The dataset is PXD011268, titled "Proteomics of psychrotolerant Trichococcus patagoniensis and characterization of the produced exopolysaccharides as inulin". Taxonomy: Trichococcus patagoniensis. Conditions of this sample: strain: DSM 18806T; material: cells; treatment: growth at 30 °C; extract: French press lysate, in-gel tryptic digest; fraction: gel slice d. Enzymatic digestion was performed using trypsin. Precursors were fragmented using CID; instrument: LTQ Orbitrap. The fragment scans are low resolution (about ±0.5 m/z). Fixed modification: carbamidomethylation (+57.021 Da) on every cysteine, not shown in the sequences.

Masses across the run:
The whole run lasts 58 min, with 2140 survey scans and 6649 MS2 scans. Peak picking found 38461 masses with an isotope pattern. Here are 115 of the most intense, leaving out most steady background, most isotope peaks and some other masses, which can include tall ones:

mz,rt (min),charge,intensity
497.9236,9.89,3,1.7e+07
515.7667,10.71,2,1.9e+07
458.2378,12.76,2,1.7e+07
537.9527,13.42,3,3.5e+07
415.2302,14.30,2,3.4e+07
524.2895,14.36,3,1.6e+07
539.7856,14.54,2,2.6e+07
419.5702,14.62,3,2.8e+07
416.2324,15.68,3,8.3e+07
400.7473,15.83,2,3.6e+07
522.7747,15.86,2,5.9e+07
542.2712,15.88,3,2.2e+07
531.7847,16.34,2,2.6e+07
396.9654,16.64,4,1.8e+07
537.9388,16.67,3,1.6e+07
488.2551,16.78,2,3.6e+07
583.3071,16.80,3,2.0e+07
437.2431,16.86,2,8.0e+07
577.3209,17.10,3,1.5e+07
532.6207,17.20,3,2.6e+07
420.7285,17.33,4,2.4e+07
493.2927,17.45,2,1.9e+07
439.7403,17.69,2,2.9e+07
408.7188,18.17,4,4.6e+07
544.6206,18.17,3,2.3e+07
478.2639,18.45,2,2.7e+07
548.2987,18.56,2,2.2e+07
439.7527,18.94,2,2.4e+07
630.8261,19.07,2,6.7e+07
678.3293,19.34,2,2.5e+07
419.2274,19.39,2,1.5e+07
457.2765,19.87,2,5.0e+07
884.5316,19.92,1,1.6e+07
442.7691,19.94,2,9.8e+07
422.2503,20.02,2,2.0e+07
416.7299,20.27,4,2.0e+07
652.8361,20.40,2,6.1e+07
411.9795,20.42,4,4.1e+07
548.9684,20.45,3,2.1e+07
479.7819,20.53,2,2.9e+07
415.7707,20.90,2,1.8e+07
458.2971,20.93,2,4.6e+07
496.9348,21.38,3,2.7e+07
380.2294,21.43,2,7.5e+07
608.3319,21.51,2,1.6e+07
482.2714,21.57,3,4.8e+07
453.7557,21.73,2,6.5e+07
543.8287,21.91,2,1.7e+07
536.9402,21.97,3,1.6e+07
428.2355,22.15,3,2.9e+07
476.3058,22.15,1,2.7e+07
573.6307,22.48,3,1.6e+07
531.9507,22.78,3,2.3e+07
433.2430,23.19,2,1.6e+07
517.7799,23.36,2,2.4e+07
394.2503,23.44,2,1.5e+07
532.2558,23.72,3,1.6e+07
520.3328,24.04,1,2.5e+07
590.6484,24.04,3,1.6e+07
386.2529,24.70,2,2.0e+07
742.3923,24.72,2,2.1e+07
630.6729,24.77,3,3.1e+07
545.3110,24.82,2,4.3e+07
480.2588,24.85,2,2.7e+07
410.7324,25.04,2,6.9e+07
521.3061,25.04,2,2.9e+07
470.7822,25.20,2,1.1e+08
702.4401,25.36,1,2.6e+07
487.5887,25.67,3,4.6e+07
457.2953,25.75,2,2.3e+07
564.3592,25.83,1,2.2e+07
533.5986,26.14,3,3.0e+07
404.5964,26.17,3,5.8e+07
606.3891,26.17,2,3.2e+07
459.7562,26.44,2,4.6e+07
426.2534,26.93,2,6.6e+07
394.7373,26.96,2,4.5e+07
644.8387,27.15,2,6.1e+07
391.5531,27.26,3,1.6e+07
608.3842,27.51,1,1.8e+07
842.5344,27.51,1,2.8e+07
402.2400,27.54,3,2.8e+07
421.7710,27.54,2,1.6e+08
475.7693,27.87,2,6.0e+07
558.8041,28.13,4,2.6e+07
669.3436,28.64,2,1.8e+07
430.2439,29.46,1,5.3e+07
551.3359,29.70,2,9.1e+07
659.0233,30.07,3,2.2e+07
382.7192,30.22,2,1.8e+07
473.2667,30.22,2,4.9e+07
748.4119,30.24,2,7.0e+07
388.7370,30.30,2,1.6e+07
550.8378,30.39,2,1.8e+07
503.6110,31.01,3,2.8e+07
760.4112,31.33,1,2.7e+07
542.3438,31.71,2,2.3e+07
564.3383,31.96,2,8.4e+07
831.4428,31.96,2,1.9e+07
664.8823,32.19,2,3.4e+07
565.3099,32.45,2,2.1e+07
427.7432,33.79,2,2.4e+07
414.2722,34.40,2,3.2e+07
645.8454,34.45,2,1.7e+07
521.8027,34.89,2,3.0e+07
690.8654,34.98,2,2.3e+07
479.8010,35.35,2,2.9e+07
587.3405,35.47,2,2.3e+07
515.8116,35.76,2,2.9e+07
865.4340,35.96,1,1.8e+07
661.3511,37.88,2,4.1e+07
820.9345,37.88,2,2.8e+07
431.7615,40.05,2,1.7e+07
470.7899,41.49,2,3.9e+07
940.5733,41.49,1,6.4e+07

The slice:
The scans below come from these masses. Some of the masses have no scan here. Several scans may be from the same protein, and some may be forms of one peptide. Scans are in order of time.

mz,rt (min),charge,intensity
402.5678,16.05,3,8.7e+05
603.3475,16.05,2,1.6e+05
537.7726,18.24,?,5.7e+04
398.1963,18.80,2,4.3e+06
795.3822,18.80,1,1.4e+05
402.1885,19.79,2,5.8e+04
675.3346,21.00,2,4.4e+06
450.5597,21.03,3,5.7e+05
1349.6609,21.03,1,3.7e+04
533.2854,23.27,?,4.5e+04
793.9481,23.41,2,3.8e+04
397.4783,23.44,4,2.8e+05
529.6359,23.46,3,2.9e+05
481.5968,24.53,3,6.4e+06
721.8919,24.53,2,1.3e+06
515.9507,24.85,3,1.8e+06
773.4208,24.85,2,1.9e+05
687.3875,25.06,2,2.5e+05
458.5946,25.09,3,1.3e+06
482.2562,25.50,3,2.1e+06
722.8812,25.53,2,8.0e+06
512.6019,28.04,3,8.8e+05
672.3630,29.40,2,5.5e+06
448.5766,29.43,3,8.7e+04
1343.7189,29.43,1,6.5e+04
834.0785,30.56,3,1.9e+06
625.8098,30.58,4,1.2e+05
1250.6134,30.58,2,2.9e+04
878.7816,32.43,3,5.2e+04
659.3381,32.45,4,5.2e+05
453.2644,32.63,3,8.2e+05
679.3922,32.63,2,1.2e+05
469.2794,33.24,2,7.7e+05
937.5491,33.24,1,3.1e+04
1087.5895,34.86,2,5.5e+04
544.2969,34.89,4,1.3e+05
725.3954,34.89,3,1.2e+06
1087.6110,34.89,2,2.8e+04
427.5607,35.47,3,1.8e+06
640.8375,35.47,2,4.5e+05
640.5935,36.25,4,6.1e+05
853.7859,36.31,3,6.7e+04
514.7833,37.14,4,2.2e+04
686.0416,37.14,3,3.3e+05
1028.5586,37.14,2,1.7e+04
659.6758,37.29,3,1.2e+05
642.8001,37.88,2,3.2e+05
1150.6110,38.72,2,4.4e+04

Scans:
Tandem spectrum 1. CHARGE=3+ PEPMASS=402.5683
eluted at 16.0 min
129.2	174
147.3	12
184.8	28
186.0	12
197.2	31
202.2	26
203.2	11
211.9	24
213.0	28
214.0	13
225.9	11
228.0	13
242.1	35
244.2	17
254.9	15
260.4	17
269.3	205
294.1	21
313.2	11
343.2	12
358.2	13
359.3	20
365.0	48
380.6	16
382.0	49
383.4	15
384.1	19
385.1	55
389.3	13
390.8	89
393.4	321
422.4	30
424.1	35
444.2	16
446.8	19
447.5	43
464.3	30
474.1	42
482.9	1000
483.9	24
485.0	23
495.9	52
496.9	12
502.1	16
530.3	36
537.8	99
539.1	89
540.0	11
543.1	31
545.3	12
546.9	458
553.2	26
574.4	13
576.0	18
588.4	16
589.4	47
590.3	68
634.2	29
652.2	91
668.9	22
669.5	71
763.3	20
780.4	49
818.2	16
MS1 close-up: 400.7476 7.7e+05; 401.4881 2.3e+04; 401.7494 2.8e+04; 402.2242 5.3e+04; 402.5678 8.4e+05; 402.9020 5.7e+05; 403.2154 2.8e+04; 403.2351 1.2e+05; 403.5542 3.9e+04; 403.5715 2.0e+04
Assignment: IKALQDDKFK
Estimated confidence: 99%
Source protein: Glutamate synthase (NADH) large subunit (C8U37_10539, A0A2T5IMV9)
Labelled peaks:
ion	m/z
y1-H2O	129.2
b2	242.1
y4^2 or b5-NH3^2	269.3
y2	294.1
y6^2	390.8
y3	422.4
y8^2	482.9
b9^2	530.3
y9-H2O^2	537.8
y9^2	546.9
y5	652.2
b6	669.5
y6	780.4

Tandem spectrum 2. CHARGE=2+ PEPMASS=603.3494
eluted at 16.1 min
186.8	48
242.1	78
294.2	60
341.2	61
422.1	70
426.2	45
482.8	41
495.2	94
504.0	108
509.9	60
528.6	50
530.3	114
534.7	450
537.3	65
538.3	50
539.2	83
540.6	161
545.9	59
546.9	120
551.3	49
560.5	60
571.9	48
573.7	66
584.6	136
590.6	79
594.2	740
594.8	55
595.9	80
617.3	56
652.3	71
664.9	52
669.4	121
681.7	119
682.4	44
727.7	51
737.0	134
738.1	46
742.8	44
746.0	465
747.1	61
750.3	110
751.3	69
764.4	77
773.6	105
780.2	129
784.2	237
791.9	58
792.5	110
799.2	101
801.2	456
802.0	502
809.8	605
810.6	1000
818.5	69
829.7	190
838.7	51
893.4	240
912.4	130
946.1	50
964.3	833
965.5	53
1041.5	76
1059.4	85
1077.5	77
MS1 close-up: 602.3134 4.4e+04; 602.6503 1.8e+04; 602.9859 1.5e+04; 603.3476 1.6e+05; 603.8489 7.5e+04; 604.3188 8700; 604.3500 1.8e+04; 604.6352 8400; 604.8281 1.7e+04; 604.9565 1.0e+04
The same neutral mass as scan 1, in a different charge state and at about the same time. Shared peaks include scan 1's b2, b6, b9^2, y2, y3, y6, y8^2 and y9^2.
Assignment: IKALQDDKFK
Estimated confidence: 99%
Source protein: Glutamate synthase (NADH) large subunit (C8U37_10539, A0A2T5IMV9)
Labelled peaks:
ion	m/z
b2	242.1
y2	294.2
y3	422.1
b4	426.2
y8^2	482.8
b9^2	530.3
y9^2	546.9
parent-H2O^2	594.2
b6	669.4
y6	780.2
b7	784.2
y7	893.4
b8	912.4
y8	964.3
y8 iso1	965.5
b9-H2O	1041.5
b9	1059.4

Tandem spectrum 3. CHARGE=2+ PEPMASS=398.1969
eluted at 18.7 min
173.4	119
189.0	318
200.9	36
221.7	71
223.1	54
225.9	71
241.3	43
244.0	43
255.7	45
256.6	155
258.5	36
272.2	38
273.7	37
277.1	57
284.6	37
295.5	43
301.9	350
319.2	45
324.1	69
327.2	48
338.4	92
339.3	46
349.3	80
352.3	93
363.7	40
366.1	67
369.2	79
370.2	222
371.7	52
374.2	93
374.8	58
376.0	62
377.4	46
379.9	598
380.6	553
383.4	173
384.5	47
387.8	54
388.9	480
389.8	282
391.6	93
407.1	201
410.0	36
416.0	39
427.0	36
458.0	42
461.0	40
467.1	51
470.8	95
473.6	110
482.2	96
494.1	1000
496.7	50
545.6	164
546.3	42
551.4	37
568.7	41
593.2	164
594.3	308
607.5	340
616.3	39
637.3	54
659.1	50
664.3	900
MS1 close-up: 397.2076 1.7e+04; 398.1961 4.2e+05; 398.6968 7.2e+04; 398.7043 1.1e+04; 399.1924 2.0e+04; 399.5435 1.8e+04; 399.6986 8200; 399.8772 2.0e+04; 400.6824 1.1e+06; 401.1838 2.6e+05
Assignment: MGISTMR
Estimated confidence: 90%
Source protein: Glutamate synthase (NADH) large subunit (C8U37_10539, A0A2T5IMV9)
Labelled peaks:
ion	m/z
b2	189.0
b3	301.9
y3	407.1
y4	494.1
a6	593.2
y5	607.5
y6	664.3

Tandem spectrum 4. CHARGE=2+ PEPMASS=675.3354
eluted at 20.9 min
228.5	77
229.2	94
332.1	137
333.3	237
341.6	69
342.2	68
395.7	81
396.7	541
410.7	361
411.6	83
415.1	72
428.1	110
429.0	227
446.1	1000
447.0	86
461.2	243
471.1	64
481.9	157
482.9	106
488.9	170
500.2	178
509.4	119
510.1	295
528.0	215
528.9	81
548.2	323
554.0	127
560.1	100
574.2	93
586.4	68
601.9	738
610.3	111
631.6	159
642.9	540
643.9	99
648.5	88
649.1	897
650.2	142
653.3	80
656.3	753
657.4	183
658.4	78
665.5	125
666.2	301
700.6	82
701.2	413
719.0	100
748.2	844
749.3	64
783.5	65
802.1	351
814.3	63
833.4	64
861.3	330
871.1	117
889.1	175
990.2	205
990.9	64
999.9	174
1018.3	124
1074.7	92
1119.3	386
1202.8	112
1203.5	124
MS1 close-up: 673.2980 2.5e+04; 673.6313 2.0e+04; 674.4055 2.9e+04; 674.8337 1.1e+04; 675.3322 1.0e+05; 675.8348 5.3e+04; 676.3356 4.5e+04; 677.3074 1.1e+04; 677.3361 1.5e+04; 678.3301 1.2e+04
Assignment: MVEEIVTSEGQK
Estimated confidence: 99%
Source protein: Glutamate synthase (NADH) large subunit (C8U37_10539, A0A2T5IMV9)
Labelled peaks:
ion	m/z
y3	332.1
y4	461.2
b4-H2O	471.1
b4	488.9
y5	548.2
y10^2	560.1
a5	574.2
b5	601.9
y6	649.1
y6 iso1	650.2
parent-H2O^2	666.2
b6	701.2
y7	748.2
y7 iso1	749.3
b7	802.1
y8	861.3
b8-H2O	871.1
b8	889.1
y9	990.2
b9	1018.3
y10	1119.3
b11	1203.5

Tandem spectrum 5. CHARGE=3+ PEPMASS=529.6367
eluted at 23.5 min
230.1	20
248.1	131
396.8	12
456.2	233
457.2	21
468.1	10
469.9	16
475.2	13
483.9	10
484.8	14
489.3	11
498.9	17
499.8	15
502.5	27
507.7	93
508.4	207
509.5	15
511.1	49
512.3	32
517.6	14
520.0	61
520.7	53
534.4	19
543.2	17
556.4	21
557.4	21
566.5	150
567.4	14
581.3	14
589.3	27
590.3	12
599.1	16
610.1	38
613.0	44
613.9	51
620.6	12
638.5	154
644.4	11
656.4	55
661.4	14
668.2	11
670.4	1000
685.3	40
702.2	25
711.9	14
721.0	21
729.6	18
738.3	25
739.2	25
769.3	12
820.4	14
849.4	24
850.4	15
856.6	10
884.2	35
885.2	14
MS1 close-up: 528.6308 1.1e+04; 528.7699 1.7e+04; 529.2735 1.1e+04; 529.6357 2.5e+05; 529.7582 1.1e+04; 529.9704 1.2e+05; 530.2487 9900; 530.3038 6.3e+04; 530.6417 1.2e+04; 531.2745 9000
Assignment: GRLEPGKM(+15.99)LLIDTK
Estimated confidence: 99%
Source protein: Glutamate synthase (NADH) large subunit (C8U37_10539, A0A2T5IMV9)
Labelled peaks:
ion	m/z
y2-H2O	230.1
y2	248.1
b4	456.2
b4 iso1	457.2
b10^2	556.4
y10^2	566.5
y5	589.3
y5 iso1	590.3
b6	610.1
b11^2	613.0
b12^2	670.4
y6-NH3	685.3
b13^2	721.0
b7	738.3
y7	849.4
y7 iso1	850.4

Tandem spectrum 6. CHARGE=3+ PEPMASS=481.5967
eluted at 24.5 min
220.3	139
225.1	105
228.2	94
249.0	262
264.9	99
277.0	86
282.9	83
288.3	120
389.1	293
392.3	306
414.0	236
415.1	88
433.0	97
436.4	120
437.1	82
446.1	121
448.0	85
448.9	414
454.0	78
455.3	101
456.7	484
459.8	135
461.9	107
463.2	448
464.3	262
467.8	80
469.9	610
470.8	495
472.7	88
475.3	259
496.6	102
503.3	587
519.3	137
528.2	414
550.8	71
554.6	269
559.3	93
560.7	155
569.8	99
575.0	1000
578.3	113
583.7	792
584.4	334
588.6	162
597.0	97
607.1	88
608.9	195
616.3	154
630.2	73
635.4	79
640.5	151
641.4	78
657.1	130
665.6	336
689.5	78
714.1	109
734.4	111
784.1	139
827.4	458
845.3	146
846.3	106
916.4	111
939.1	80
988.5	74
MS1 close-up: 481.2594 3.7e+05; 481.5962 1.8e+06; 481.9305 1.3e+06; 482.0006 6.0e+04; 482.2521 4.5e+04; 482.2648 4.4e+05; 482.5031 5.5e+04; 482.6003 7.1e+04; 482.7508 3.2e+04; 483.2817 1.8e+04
Assignment: YLIHNGEINTIR
Estimated confidence: 99%
Source protein: Glutamate synthase (NADH) large subunit (C8U37_10539, A0A2T5IMV9)
Labelled peaks:
ion	m/z
b2	277.0
y2	288.3
y3	389.1
b7^2	414.0
b8-H2O^2	461.9
y4	503.3
b9^2	528.2
b10^2	578.3
y10^2	583.7
y5	616.3
y11^2	640.5
b7	827.4
y8	916.4

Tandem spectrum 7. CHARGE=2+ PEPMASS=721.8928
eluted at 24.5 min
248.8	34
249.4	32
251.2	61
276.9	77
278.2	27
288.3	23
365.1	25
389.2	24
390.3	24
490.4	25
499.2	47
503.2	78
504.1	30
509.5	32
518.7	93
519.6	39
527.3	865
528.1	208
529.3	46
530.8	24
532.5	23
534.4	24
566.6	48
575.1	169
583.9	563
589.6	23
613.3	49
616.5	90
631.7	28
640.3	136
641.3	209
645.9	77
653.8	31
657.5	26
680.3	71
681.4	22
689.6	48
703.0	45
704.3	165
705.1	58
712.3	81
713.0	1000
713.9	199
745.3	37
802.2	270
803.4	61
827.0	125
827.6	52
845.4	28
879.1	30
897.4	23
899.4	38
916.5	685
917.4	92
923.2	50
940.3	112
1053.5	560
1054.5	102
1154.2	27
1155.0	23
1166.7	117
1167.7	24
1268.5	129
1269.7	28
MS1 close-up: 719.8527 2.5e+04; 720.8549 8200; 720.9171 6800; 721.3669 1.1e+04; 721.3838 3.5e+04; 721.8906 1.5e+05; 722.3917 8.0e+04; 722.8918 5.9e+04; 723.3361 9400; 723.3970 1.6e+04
The same neutral mass as scan 6, in a different charge state and at about the same time. Shared peaks include that scan's b2, y2, y3, y4, y5, y8, y10^2 and y11^2.
Assignment: YLIHNGEINTIR
Estimated confidence: 99%
Source protein: Glutamate synthase (NADH) large subunit (C8U37_10539, A0A2T5IMV9)
Labelled peaks:
ion	m/z
b2	276.9
y2	288.3
y3	389.2
a4	499.2
y4	503.2
y4 iso1	504.1
b4	527.3
y10^2	583.9
a5	613.3
y5	616.5
y11^2	640.3
b5	641.3
b6-H2O	680.3
parent-H2O^2	713.0
y6	745.3
y7	802.2
y7 iso1	803.4
y8-NH3	899.4
y8	916.5
y8 iso1	917.4
b8	940.3
y9	1053.5
y10	1166.7
y10 iso1	1167.7
b11	1268.5
b11 iso1	1269.7

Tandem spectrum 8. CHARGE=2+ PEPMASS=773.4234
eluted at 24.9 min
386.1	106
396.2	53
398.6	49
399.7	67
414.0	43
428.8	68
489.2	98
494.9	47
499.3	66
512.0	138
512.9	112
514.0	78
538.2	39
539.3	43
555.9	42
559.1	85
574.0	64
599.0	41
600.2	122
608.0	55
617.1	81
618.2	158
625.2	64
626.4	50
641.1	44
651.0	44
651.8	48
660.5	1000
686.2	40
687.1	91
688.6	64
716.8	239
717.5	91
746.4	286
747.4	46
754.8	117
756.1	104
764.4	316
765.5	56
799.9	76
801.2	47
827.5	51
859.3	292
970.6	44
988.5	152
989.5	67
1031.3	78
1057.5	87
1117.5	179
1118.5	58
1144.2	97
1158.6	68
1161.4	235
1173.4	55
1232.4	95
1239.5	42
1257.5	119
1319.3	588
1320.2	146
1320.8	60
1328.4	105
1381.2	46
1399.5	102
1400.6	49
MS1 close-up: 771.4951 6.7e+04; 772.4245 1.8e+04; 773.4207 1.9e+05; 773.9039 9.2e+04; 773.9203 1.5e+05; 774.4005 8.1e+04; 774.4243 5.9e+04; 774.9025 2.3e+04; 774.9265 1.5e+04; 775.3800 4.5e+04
Assignment: IISDEEIKETVAAK
Estimated confidence: 99%
Source protein: Glutamate synthase (NADH) large subunit (C8U37_10539, A0A2T5IMV9)
Labelled peaks:
ion	m/z
y5	489.2
y10^2	559.1
y6-H2O	600.2
y11^2	617.1
y6	618.2
y12^2	660.5
b6	687.1
y13^2	716.8
y7	746.4
y7 iso1	747.4
parent-H2O^2	764.4
y8	859.3
y9	988.5
y9 iso1	989.5
b9	1057.5
y10	1117.5
y10 iso1	1118.5
b10	1158.6
y11	1232.4
b11-H2O	1239.5
b11	1257.5
y12	1319.3
y12 iso1	1320.2
b12	1328.4
b13	1399.5
b13 iso1	1400.6

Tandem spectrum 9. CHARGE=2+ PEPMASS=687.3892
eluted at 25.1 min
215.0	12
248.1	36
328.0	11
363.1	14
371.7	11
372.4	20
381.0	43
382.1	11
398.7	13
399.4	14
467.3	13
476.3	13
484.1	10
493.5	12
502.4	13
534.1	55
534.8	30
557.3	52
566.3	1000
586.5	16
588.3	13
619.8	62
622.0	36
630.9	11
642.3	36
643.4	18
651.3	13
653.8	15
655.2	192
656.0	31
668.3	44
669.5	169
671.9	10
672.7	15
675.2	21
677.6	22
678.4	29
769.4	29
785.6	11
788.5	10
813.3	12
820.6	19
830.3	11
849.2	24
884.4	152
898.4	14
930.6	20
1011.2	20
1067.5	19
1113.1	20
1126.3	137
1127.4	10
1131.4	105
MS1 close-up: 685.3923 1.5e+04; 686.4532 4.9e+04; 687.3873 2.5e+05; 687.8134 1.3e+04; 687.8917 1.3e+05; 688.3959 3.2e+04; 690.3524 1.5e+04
Assignment: LEPGKM(+15.99)LLIDTK
Estimated confidence: 99%
Source protein: Glutamate synthase (NADH) large subunit (C8U37_10539, A0A2T5IMV9)
Labelled peaks:
ion	m/z
y10^2	566.3
parent-H2O^2	678.4
y7	849.2
b10	1126.3
b10 iso1	1127.4
y10	1131.4

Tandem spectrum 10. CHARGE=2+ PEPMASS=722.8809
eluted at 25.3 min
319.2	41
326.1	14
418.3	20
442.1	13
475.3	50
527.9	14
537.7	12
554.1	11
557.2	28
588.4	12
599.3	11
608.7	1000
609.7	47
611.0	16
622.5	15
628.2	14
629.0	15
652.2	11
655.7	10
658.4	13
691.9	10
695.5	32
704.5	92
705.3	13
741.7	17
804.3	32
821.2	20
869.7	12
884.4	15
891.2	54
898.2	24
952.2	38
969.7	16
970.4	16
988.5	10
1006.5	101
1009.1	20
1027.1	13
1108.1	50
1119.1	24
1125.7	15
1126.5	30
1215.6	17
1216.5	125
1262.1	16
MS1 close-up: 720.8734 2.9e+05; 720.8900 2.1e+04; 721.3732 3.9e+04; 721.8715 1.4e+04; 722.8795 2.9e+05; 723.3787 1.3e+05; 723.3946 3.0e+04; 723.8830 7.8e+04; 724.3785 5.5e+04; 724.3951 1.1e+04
Assignment: EVPIDSSEIGVTAK
Estimated confidence: 99%
Source protein: Glutamate synthase (NADH) large subunit (C8U37_10539, A0A2T5IMV9)
Labelled peaks:
ion	m/z
y3	319.2
y4	418.3
y5	475.3
y12^2	608.7
y8	804.3
b9-H2O	952.2
y10	1006.5
b11	1126.5
y12	1216.5

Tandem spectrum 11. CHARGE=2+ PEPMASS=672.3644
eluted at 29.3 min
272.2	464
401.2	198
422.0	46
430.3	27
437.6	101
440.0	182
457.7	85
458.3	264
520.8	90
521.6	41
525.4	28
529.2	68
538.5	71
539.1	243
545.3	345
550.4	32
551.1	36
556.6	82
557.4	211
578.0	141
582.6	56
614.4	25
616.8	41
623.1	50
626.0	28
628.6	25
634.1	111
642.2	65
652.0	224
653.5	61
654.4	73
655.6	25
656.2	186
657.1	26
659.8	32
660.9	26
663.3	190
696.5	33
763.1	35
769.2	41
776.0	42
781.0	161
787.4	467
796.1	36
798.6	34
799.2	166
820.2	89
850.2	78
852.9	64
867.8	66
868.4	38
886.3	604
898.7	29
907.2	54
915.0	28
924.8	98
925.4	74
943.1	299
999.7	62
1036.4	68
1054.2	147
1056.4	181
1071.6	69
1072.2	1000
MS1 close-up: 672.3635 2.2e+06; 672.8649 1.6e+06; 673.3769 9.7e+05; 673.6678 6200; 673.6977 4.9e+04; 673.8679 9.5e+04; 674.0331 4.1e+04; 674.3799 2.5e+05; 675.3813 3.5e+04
Assignment: TSVGLVLESGEPR
Estimated confidence: 99%
Source protein: Glutamate synthase (NADH) large subunit (C8U37_10539, A0A2T5IMV9)
Labelled peaks:
ion	m/z
y2	272.2
y3	401.2
a5	430.3
b5-H2O or y4-H2O	440.0
b5 or y4	458.3
y5	545.3
b6	557.4
y6-H2O	656.2
parent-H2O^2	663.3
y7	787.4
b8	799.2
y8	886.3
b10-H2O	925.4
y10	1056.4
b11	1072.2

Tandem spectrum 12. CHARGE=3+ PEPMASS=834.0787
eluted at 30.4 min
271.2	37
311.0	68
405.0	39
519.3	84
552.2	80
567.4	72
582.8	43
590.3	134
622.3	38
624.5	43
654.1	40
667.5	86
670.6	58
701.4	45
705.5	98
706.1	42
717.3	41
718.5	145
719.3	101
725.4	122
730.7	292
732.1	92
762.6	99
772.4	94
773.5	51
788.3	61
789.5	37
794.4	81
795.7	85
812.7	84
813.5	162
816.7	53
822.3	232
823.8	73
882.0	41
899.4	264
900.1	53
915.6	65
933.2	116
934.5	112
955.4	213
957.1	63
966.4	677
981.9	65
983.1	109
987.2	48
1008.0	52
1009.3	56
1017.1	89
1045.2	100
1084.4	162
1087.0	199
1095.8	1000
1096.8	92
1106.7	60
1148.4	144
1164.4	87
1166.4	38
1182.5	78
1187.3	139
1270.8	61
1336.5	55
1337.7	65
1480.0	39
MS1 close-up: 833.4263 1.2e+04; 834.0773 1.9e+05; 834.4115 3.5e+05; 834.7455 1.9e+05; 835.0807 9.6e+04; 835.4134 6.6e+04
Assignment: YFTGTPTRIEGIGM(+15.99)QEIATENR
Estimated confidence: 99%
Source protein: Glutamate synthase (NADH) large subunit (C8U37_10539, A0A2T5IMV9)
Labelled peaks:
ion	m/z
y2-H2O	271.2
b2	311.0
y4	519.3
b5-H2O	552.2
y10^2	582.8
y5	590.3
b6	667.5
y20^3	730.7
b16^2	899.4
y17-H2O^2	957.1
y17^2	966.4
y19^2	1045.2
y20^2	1095.8
b20^2	1106.7
y10	1164.4
b10	1166.4

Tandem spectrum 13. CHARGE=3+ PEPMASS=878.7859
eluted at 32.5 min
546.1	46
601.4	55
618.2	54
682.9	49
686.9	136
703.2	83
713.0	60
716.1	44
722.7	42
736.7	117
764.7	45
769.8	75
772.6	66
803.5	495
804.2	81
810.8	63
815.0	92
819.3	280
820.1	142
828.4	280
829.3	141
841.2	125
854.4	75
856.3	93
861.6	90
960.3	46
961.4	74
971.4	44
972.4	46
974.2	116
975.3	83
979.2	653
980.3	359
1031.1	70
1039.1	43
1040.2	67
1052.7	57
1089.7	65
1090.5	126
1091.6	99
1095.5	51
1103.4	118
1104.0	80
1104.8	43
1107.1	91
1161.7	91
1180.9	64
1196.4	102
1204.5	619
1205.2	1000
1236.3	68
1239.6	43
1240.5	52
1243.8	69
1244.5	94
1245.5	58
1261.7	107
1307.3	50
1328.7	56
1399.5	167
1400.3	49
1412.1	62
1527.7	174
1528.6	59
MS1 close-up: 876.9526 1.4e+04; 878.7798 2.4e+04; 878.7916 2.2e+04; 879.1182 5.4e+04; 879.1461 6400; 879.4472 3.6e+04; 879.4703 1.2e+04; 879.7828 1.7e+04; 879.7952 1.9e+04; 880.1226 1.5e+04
Compared with scan 8, this peptide measures about 1088.50 Da heavier. Shared peaks include scan 8's b13. Moved by the same mass, divided by the ion's charge: scan 8's y10^2 to 1103.4 (y19^2 here), y12^2 to 1204.5 (y21^2 here).
Assignment: IISDEEIKETVAAKQPYGEWAEK
Estimated confidence: 90%
Source protein: Glutamate synthase (NADH) large subunit (C8U37_10539, A0A2T5IMV9)
Labelled peaks:
ion	m/z
y10^2	618.2
b6 or y18-H2O^3	686.9
y21^3	803.5
b15-H2O^2	819.3
b15^2	828.4
y22^3	841.2
y17^2	974.2
y8	979.2
y8 iso1	980.3
y19^2	1103.4
y9	1107.1
y21^2	1204.5
b11-NH3	1240.5
b22^2	1244.5
b13	1399.5
b13 iso1	1400.3
b14	1527.7
b14 iso1	1528.6

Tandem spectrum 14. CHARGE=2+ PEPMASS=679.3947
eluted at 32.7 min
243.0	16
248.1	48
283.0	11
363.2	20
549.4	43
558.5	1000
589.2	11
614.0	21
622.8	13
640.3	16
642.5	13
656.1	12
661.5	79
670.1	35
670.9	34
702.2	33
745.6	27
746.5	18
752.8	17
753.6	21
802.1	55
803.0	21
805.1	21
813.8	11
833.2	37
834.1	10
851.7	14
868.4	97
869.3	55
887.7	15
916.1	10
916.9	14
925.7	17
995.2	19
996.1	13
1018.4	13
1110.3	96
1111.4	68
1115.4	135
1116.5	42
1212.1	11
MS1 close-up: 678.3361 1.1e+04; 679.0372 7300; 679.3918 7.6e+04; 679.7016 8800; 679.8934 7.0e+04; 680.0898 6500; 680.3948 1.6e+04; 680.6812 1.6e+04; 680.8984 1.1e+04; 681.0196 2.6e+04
Relative to scan 9, this peptide measures about 15.99 Da lighter. Moved by the same mass, divided by the ion's charge: that scan's b10 to 1110.3, y7 to 833.2, y10 to 1115.4, y10^2 to 558.5.
Assignment: LEPGKMLLIDTK
Estimated confidence: 99%
Source protein: Glutamate synthase (NADH) large subunit (C8U37_10539, A0A2T5IMV9)
Labelled peaks:
ion	m/z
y10^2	558.5
b6	656.1
parent-H2O^2	670.1
y6	702.2
y7	833.2
y7 iso1	834.1
b10	1110.3
b10 iso1	1111.4
y10	1115.4
y10 iso1	1116.5

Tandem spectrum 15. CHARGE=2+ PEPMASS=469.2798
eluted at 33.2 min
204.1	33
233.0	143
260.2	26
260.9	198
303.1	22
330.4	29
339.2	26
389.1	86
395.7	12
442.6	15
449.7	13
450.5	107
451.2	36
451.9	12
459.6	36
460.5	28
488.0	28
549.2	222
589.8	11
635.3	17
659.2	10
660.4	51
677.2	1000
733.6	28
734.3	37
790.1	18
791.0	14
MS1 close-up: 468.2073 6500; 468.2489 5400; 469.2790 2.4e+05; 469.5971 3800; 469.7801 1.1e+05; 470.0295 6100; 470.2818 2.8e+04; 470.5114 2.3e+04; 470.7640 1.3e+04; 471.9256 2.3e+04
Assignment: FIQVFVGK
Estimated confidence: 99%
Source protein: Glutamate synthase (NADH) large subunit (C8U37_10539, A0A2T5IMV9)
Labelled peaks:
ion	m/z
y2	204.1
a2	233.0
b2	260.9
y3	303.1
y6^2	339.2
b3	389.1
b4	488.0
y5	549.2
y6-NH3	660.4
y6	677.2
b6	734.3

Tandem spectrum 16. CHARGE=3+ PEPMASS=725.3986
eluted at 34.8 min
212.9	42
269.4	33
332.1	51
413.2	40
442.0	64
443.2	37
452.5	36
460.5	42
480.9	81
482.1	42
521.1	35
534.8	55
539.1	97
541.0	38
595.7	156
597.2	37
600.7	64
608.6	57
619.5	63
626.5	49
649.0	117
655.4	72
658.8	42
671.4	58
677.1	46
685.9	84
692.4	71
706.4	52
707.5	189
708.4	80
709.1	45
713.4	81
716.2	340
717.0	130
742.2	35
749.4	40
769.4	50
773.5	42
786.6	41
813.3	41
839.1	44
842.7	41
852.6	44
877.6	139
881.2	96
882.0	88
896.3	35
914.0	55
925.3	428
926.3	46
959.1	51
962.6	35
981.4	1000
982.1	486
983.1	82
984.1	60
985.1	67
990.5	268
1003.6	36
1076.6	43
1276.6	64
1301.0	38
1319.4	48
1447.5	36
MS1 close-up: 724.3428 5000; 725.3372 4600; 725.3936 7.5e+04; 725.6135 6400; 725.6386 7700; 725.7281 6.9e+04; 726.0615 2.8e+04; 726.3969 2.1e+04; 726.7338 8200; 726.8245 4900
Assignment: VILSSEVGVVDVRPEDVAYK
Estimated confidence: 90%
Source protein: Glutamate synthase (NADH) large subunit (C8U37_10539, A0A2T5IMV9)
Labelled peaks:
ion	m/z
b4	413.2
y9^2	539.1
y6-H2O	706.4
y6-NH3	707.5
y6-NH3 iso1	708.4
y14^2	773.5
y16^2	881.2
y17^2	925.3
y18^2	981.4
y9	1076.6

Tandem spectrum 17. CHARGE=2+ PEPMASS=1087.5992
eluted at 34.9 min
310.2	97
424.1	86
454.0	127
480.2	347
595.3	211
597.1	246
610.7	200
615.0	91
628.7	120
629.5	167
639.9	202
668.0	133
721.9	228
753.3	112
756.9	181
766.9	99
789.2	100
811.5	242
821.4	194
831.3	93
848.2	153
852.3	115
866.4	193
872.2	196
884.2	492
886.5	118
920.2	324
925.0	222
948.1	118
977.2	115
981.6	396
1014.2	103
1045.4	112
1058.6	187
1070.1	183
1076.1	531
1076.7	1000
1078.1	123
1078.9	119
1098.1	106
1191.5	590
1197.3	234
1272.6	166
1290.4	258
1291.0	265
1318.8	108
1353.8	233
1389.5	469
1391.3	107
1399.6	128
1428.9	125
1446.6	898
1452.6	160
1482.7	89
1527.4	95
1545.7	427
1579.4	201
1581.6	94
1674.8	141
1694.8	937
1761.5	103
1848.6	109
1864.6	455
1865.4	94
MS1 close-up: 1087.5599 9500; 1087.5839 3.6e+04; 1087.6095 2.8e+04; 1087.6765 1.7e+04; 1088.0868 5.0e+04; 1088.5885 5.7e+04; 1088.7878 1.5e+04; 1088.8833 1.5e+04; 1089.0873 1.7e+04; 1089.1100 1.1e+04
Same neutral mass as scan 16, at another charge and at about the same time. The peaks in common include that scan's y9, y17^2 and y18^2.
Assignment: VILSSEVGVVDVRPEDVAYK
Estimated confidence: 99%
Source protein: Glutamate synthase (NADH) large subunit (C8U37_10539, A0A2T5IMV9)
Labelled peaks:
ion	m/z
y2	310.2
y4	480.2
y5	595.3
b6	629.5
y7	821.4
b9-H2O	866.4
b9	884.2
y17^2	925.0
y8	977.2
y18^2	981.6
y9	1076.7
y10	1191.5
y11-H2O	1272.6
y11	1290.4
b13	1353.8
y12	1389.5
y13	1446.6
y14	1545.7
y15	1674.8
b16	1694.8
y17	1848.6
b18	1864.6

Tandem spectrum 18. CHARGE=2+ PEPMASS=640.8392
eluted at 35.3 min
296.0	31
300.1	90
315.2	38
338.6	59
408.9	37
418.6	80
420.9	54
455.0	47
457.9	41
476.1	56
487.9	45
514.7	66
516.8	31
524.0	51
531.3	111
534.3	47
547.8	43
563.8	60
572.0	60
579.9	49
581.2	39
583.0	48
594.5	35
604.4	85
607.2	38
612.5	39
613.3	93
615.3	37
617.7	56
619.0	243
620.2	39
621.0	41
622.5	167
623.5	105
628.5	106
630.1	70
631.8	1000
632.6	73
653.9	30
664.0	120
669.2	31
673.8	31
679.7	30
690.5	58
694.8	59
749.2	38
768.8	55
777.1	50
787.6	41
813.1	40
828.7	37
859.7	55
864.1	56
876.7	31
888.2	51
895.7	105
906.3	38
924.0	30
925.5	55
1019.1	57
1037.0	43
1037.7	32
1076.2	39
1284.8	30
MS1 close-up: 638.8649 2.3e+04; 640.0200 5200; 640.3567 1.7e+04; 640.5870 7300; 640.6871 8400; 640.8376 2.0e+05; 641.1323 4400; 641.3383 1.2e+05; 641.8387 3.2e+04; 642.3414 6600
Assignment: ECDVLGIHLPK
Estimated confidence: 95%
Source protein: Glutamate synthase (NADH) large subunit (C8U37_10539, A0A2T5IMV9)
Labelled peaks:
ion	m/z
parent-H2O^2	631.8
b7	787.6
y8	876.7
b9	1037.7

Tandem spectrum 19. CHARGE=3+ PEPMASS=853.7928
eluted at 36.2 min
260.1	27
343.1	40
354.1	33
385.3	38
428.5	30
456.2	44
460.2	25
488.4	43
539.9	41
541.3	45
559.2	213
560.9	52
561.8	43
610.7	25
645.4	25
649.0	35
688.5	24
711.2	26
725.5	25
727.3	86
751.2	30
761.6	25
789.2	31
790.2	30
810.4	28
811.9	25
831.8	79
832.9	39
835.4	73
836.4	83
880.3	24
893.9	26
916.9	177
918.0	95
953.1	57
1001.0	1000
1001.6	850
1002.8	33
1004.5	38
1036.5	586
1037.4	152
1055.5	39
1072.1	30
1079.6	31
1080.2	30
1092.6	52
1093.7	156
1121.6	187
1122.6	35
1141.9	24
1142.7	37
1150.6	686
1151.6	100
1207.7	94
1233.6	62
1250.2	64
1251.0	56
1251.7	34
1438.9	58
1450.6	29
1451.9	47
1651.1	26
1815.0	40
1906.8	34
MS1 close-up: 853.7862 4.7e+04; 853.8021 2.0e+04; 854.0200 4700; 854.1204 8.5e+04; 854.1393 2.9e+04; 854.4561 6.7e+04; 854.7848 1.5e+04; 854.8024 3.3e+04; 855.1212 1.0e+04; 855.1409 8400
Assignment: MKDIAPAPLTATVEPEELLHQQK
Estimated confidence: 99%
Source protein: Glutamate synthase (NADH) large subunit (C8U37_10539, A0A2T5IMV9)
Labelled peaks:
ion	m/z
b2	260.1
b4	488.4
b5-H2O	541.3
b5	559.2
b7	727.3
y14^2	811.9
y16^2	916.9
y18^2	1001.0
y19^2	1036.5
b11-NH3	1092.6
y9	1121.6
y9 iso1	1122.6
y21^2	1150.6
y10-NH3	1233.6
b14	1438.9
y12	1450.6
y16-H2O	1815.0
b18	1906.8

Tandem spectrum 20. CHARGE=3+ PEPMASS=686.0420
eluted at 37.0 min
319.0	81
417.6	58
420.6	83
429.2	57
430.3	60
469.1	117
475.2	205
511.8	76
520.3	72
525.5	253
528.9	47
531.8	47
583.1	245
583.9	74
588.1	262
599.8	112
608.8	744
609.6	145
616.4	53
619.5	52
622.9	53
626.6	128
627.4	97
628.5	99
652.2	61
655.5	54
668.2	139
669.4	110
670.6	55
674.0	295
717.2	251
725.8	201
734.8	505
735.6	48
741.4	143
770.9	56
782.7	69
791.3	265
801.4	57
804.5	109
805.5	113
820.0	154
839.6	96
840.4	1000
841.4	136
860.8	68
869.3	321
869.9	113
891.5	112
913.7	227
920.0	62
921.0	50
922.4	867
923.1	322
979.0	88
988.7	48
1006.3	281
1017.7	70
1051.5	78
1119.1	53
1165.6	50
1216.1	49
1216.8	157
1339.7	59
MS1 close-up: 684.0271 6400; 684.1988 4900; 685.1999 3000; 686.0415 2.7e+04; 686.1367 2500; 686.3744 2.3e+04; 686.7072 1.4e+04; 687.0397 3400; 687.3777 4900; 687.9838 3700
Against scan 10, the neutral mass is about 611.36 Da heavier. Shared peaks include that scan's y3, y5, y8, y10, y12 and y12^2.
Assignment: VLGWREVPIDSSEIGVTAK
Estimated confidence: 99%
Source protein: Glutamate synthase (NADH) large subunit (C8U37_10539, A0A2T5IMV9)
Labelled peaks:
ion	m/z
y3	319.0
b7^2	420.6
b8^2	469.1
y5	475.2
b10^2	583.1
y6	588.1
y12-H2O^2	599.8
y12^2	608.8
b11^2	626.6
y7	717.2
b13-H2O^2	725.8
b13^2	734.8
b6	741.4
b14^2	791.3
y8	804.5
b15^2	820.0
b7	840.4
b7 iso1	841.4
b16^2	869.3
y9	891.5
b17^2	920.0
y17^2	922.4
y18^2	979.0
y10	1006.3
b10	1165.6
y12	1216.8
b12	1339.7

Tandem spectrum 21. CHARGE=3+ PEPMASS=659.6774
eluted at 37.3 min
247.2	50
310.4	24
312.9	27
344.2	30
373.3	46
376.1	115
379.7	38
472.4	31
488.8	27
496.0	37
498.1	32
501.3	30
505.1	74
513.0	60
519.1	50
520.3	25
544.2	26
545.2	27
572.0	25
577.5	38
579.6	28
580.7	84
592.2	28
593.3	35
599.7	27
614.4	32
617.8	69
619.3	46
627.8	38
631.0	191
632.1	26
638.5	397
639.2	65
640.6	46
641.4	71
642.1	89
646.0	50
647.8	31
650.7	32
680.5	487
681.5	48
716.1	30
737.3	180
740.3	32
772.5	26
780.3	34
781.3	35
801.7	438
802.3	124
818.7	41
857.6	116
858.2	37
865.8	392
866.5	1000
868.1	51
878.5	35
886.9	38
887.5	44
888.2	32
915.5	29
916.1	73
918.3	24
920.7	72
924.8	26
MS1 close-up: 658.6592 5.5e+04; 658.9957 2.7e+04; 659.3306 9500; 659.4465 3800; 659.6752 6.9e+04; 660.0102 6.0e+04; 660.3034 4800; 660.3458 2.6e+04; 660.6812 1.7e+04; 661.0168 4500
Assignment: M(+15.99)VEEIVTSEGQKVLGWR
Estimated confidence: 99%
Source protein: Glutamate synthase (NADH) large subunit (C8U37_10539, A0A2T5IMV9)
Labelled peaks:
ion	m/z
b3	376.1
b4	505.1
y10^2	580.7
y11^2	631.0
y12^2	680.5
y13^2	737.3
y14^2	801.7
y15^2	865.8

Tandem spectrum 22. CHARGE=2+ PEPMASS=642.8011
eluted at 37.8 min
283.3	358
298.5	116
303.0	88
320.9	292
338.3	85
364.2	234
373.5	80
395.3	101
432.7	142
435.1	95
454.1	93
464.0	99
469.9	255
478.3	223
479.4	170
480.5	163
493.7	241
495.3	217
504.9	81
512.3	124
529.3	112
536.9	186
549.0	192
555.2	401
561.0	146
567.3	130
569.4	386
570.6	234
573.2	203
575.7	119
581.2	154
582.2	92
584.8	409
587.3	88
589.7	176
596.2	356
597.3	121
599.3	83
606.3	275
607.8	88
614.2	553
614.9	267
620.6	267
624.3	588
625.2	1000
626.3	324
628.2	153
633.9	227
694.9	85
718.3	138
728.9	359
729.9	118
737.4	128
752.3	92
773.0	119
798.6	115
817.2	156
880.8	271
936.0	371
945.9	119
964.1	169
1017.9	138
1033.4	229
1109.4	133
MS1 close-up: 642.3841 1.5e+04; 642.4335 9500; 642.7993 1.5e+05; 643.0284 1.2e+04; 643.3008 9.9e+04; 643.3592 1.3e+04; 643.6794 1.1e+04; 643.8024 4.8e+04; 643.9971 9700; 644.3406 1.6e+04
Assignment: GGSFYFASFSSK
Estimated confidence: 99%
Source protein: Glutamate synthase (NADH) large subunit (C8U37_10539, A0A2T5IMV9)
Labelled peaks:
ion	m/z
y3-H2O	303.0
y3 or a4	320.9
b5	512.3
y5	555.2
y11^2	614.2
parent-H2O^2	633.9
b8	817.2
y8	936.0
b9	964.1
b10-H2O	1033.4

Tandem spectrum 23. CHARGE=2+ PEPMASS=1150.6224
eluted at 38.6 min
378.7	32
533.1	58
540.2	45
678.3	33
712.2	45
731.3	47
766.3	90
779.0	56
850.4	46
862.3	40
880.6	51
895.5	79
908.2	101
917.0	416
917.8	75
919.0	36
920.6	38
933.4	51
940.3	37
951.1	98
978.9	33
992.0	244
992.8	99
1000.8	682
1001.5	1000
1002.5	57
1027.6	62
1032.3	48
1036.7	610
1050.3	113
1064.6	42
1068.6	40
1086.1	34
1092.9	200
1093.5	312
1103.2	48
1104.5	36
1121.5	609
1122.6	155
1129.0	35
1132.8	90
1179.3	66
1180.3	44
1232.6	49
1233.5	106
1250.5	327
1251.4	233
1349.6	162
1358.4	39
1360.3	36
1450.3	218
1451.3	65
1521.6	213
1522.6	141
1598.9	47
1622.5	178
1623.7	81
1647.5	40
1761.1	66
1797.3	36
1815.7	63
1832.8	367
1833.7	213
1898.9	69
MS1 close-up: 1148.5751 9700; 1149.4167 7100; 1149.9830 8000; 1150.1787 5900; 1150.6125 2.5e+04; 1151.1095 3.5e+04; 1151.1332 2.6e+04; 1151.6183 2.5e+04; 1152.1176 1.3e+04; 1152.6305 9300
Relative to scan 19, the neutral mass is about 259.13 Da lighter. Recurring here: scan 19's y9, y12, y16^2, y18^2 and y19^2. Moved by the same mass: that scan's b14 to 1179.3 (b12 here), b18 to 1647.5 (b16 here).
Assignment: DIAPAPLTATVEPEELLHQQK
Estimated confidence: 90%
Source protein: Glutamate synthase (NADH) large subunit (C8U37_10539, A0A2T5IMV9)
Labelled peaks:
ion	m/z
y4	540.2
b7	678.3
y6	766.3
b9	850.4
y7	895.5
y16^2	917.0
b10-H2O	933.4
b10	951.1
y18-H2O^2	992.0
y18^2	1001.5
b11-H2O	1032.3
y19^2	1036.7
b11	1050.3
y20^2	1093.5
y9	1121.5
y9 iso1	1122.6
b12	1179.3
b12 iso1	1180.3
y10-NH3	1233.5
y10	1250.5
y10 iso1	1251.4
y11	1349.6
y12	1450.3
y12 iso1	1451.3
y13	1521.6
y13 iso1	1522.6
y14	1622.5
b16	1647.5
y16-NH3	1815.7
y16	1832.8
y16 iso1	1833.7

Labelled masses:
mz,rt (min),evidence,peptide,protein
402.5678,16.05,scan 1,IKALQDDKFK,Glutamate synthase (NADH) large subunit (A0A2T5IMV9)
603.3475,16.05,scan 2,IKALQDDKFK,Glutamate synthase (NADH) large subunit (A0A2T5IMV9)
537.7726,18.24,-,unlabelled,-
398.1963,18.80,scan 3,MGISTMR,Glutamate synthase (NADH) large subunit (A0A2T5IMV9)
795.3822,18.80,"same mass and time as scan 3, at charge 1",MGISTMR,Glutamate synthase (NADH) large subunit (A0A2T5IMV9)
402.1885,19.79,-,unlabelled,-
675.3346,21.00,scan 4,MVEEIVTSEGQK,Glutamate synthase (NADH) large subunit (A0A2T5IMV9)
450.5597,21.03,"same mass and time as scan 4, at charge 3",MVEEIVTSEGQK,Glutamate synthase (NADH) large subunit (A0A2T5IMV9)
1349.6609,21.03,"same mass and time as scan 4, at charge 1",MVEEIVTSEGQK,Glutamate synthase (NADH) large subunit (A0A2T5IMV9)
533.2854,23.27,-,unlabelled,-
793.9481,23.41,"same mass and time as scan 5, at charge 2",GRLEPGKM(+15.99)LLIDTK,Glutamate synthase (NADH) large subunit (A0A2T5IMV9)
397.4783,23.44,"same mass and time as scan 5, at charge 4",GRLEPGKM(+15.99)LLIDTK,Glutamate synthase (NADH) large subunit (A0A2T5IMV9)
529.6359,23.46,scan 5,GRLEPGKM(+15.99)LLIDTK,Glutamate synthase (NADH) large subunit (A0A2T5IMV9)
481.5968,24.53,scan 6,YLIHNGEINTIR,Glutamate synthase (NADH) large subunit (A0A2T5IMV9)
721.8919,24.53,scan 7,YLIHNGEINTIR,Glutamate synthase (NADH) large subunit (A0A2T5IMV9)
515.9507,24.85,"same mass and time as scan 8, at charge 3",IISDEEIKETVAAK,Glutamate synthase (NADH) large subunit (A0A2T5IMV9)
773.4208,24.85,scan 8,IISDEEIKETVAAK,Glutamate synthase (NADH) large subunit (A0A2T5IMV9)
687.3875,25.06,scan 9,LEPGKM(+15.99)LLIDTK,Glutamate synthase (NADH) large subunit (A0A2T5IMV9)
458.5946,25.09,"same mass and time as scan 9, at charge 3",LEPGKM(+15.99)LLIDTK,Glutamate synthase (NADH) large subunit (A0A2T5IMV9)
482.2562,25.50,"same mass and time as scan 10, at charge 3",EVPIDSSEIGVTAK,Glutamate synthase (NADH) large subunit (A0A2T5IMV9)
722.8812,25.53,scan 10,EVPIDSSEIGVTAK,Glutamate synthase (NADH) large subunit (A0A2T5IMV9)
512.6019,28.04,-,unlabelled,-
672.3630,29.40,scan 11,TSVGLVLESGEPR,Glutamate synthase (NADH) large subunit (A0A2T5IMV9)
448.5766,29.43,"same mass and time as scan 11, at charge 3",TSVGLVLESGEPR,Glutamate synthase (NADH) large subunit (A0A2T5IMV9)
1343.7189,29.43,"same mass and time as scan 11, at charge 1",TSVGLVLESGEPR,Glutamate synthase (NADH) large subunit (A0A2T5IMV9)
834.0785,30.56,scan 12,YFTGTPTRIEGIGM(+15.99)QEIATENR,Glutamate synthase (NADH) large subunit (A0A2T5IMV9)
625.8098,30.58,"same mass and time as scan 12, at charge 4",YFTGTPTRIEGIGM(+15.99)QEIATENR,Glutamate synthase (NADH) large subunit (A0A2T5IMV9)
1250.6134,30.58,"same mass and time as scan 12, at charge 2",YFTGTPTRIEGIGM(+15.99)QEIATENR,Glutamate synthase (NADH) large subunit (A0A2T5IMV9)
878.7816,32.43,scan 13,IISDEEIKETVAAKQPYGEWAEK,Glutamate synthase (NADH) large subunit (A0A2T5IMV9)
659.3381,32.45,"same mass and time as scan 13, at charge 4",IISDEEIKETVAAKQPYGEWAEK,Glutamate synthase (NADH) large subunit (A0A2T5IMV9)
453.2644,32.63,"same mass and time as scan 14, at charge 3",LEPGKMLLIDTK,Glutamate synthase (NADH) large subunit (A0A2T5IMV9)
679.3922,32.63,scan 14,LEPGKMLLIDTK,Glutamate synthase (NADH) large subunit (A0A2T5IMV9)
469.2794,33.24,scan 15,FIQVFVGK,Glutamate synthase (NADH) large subunit (A0A2T5IMV9)
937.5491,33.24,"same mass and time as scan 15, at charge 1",FIQVFVGK,Glutamate synthase (NADH) large subunit (A0A2T5IMV9)
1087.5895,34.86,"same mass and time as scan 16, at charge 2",VILSSEVGVVDVRPEDVAYK,Glutamate synthase (NADH) large subunit (A0A2T5IMV9)
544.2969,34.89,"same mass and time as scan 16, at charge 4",VILSSEVGVVDVRPEDVAYK,Glutamate synthase (NADH) large subunit (A0A2T5IMV9)
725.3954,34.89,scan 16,VILSSEVGVVDVRPEDVAYK,Glutamate synthase (NADH) large subunit (A0A2T5IMV9)
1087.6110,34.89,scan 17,VILSSEVGVVDVRPEDVAYK,Glutamate synthase (NADH) large subunit (A0A2T5IMV9)
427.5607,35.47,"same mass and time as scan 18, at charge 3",ECDVLGIHLPK,Glutamate synthase (NADH) large subunit (A0A2T5IMV9)
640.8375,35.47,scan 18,ECDVLGIHLPK,Glutamate synthase (NADH) large subunit (A0A2T5IMV9)
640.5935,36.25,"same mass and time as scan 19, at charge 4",MKDIAPAPLTATVEPEELLHQQK,Glutamate synthase (NADH) large subunit (A0A2T5IMV9)
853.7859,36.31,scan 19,MKDIAPAPLTATVEPEELLHQQK,Glutamate synthase (NADH) large subunit (A0A2T5IMV9)
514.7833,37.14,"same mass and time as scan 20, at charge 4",VLGWREVPIDSSEIGVTAK,Glutamate synthase (NADH) large subunit (A0A2T5IMV9)
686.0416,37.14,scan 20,VLGWREVPIDSSEIGVTAK,Glutamate synthase (NADH) large subunit (A0A2T5IMV9)
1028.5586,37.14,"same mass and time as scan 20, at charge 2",VLGWREVPIDSSEIGVTAK,Glutamate synthase (NADH) large subunit (A0A2T5IMV9)
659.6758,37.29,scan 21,M(+15.99)VEEIVTSEGQKVLGWR,Glutamate synthase (NADH) large subunit (A0A2T5IMV9)
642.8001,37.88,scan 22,GGSFYFASFSSK,Glutamate synthase (NADH) large subunit (A0A2T5IMV9)
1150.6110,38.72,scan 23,DIAPAPLTATVEPEELLHQQK,Glutamate synthase (NADH) large subunit (A0A2T5IMV9)

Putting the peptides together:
- Scans 1, 2, 3, 4, 5, 6, 7, 8, 9, 10, 11, 12, 13, 14, 15, 16, 17, 18, 19, 20, 21, 22 and 23: 19 peptides of Glutamate synthase (NADH) large subunit (C8U37_10539, A0A2T5IMV9). These scans cover residues 79-89, 113-143, 149-156, 189-200, 252-263, 387-420, 424-446, 451-473, 579-588, 661-673, 734-740 and 761-782 of its 1525 residues.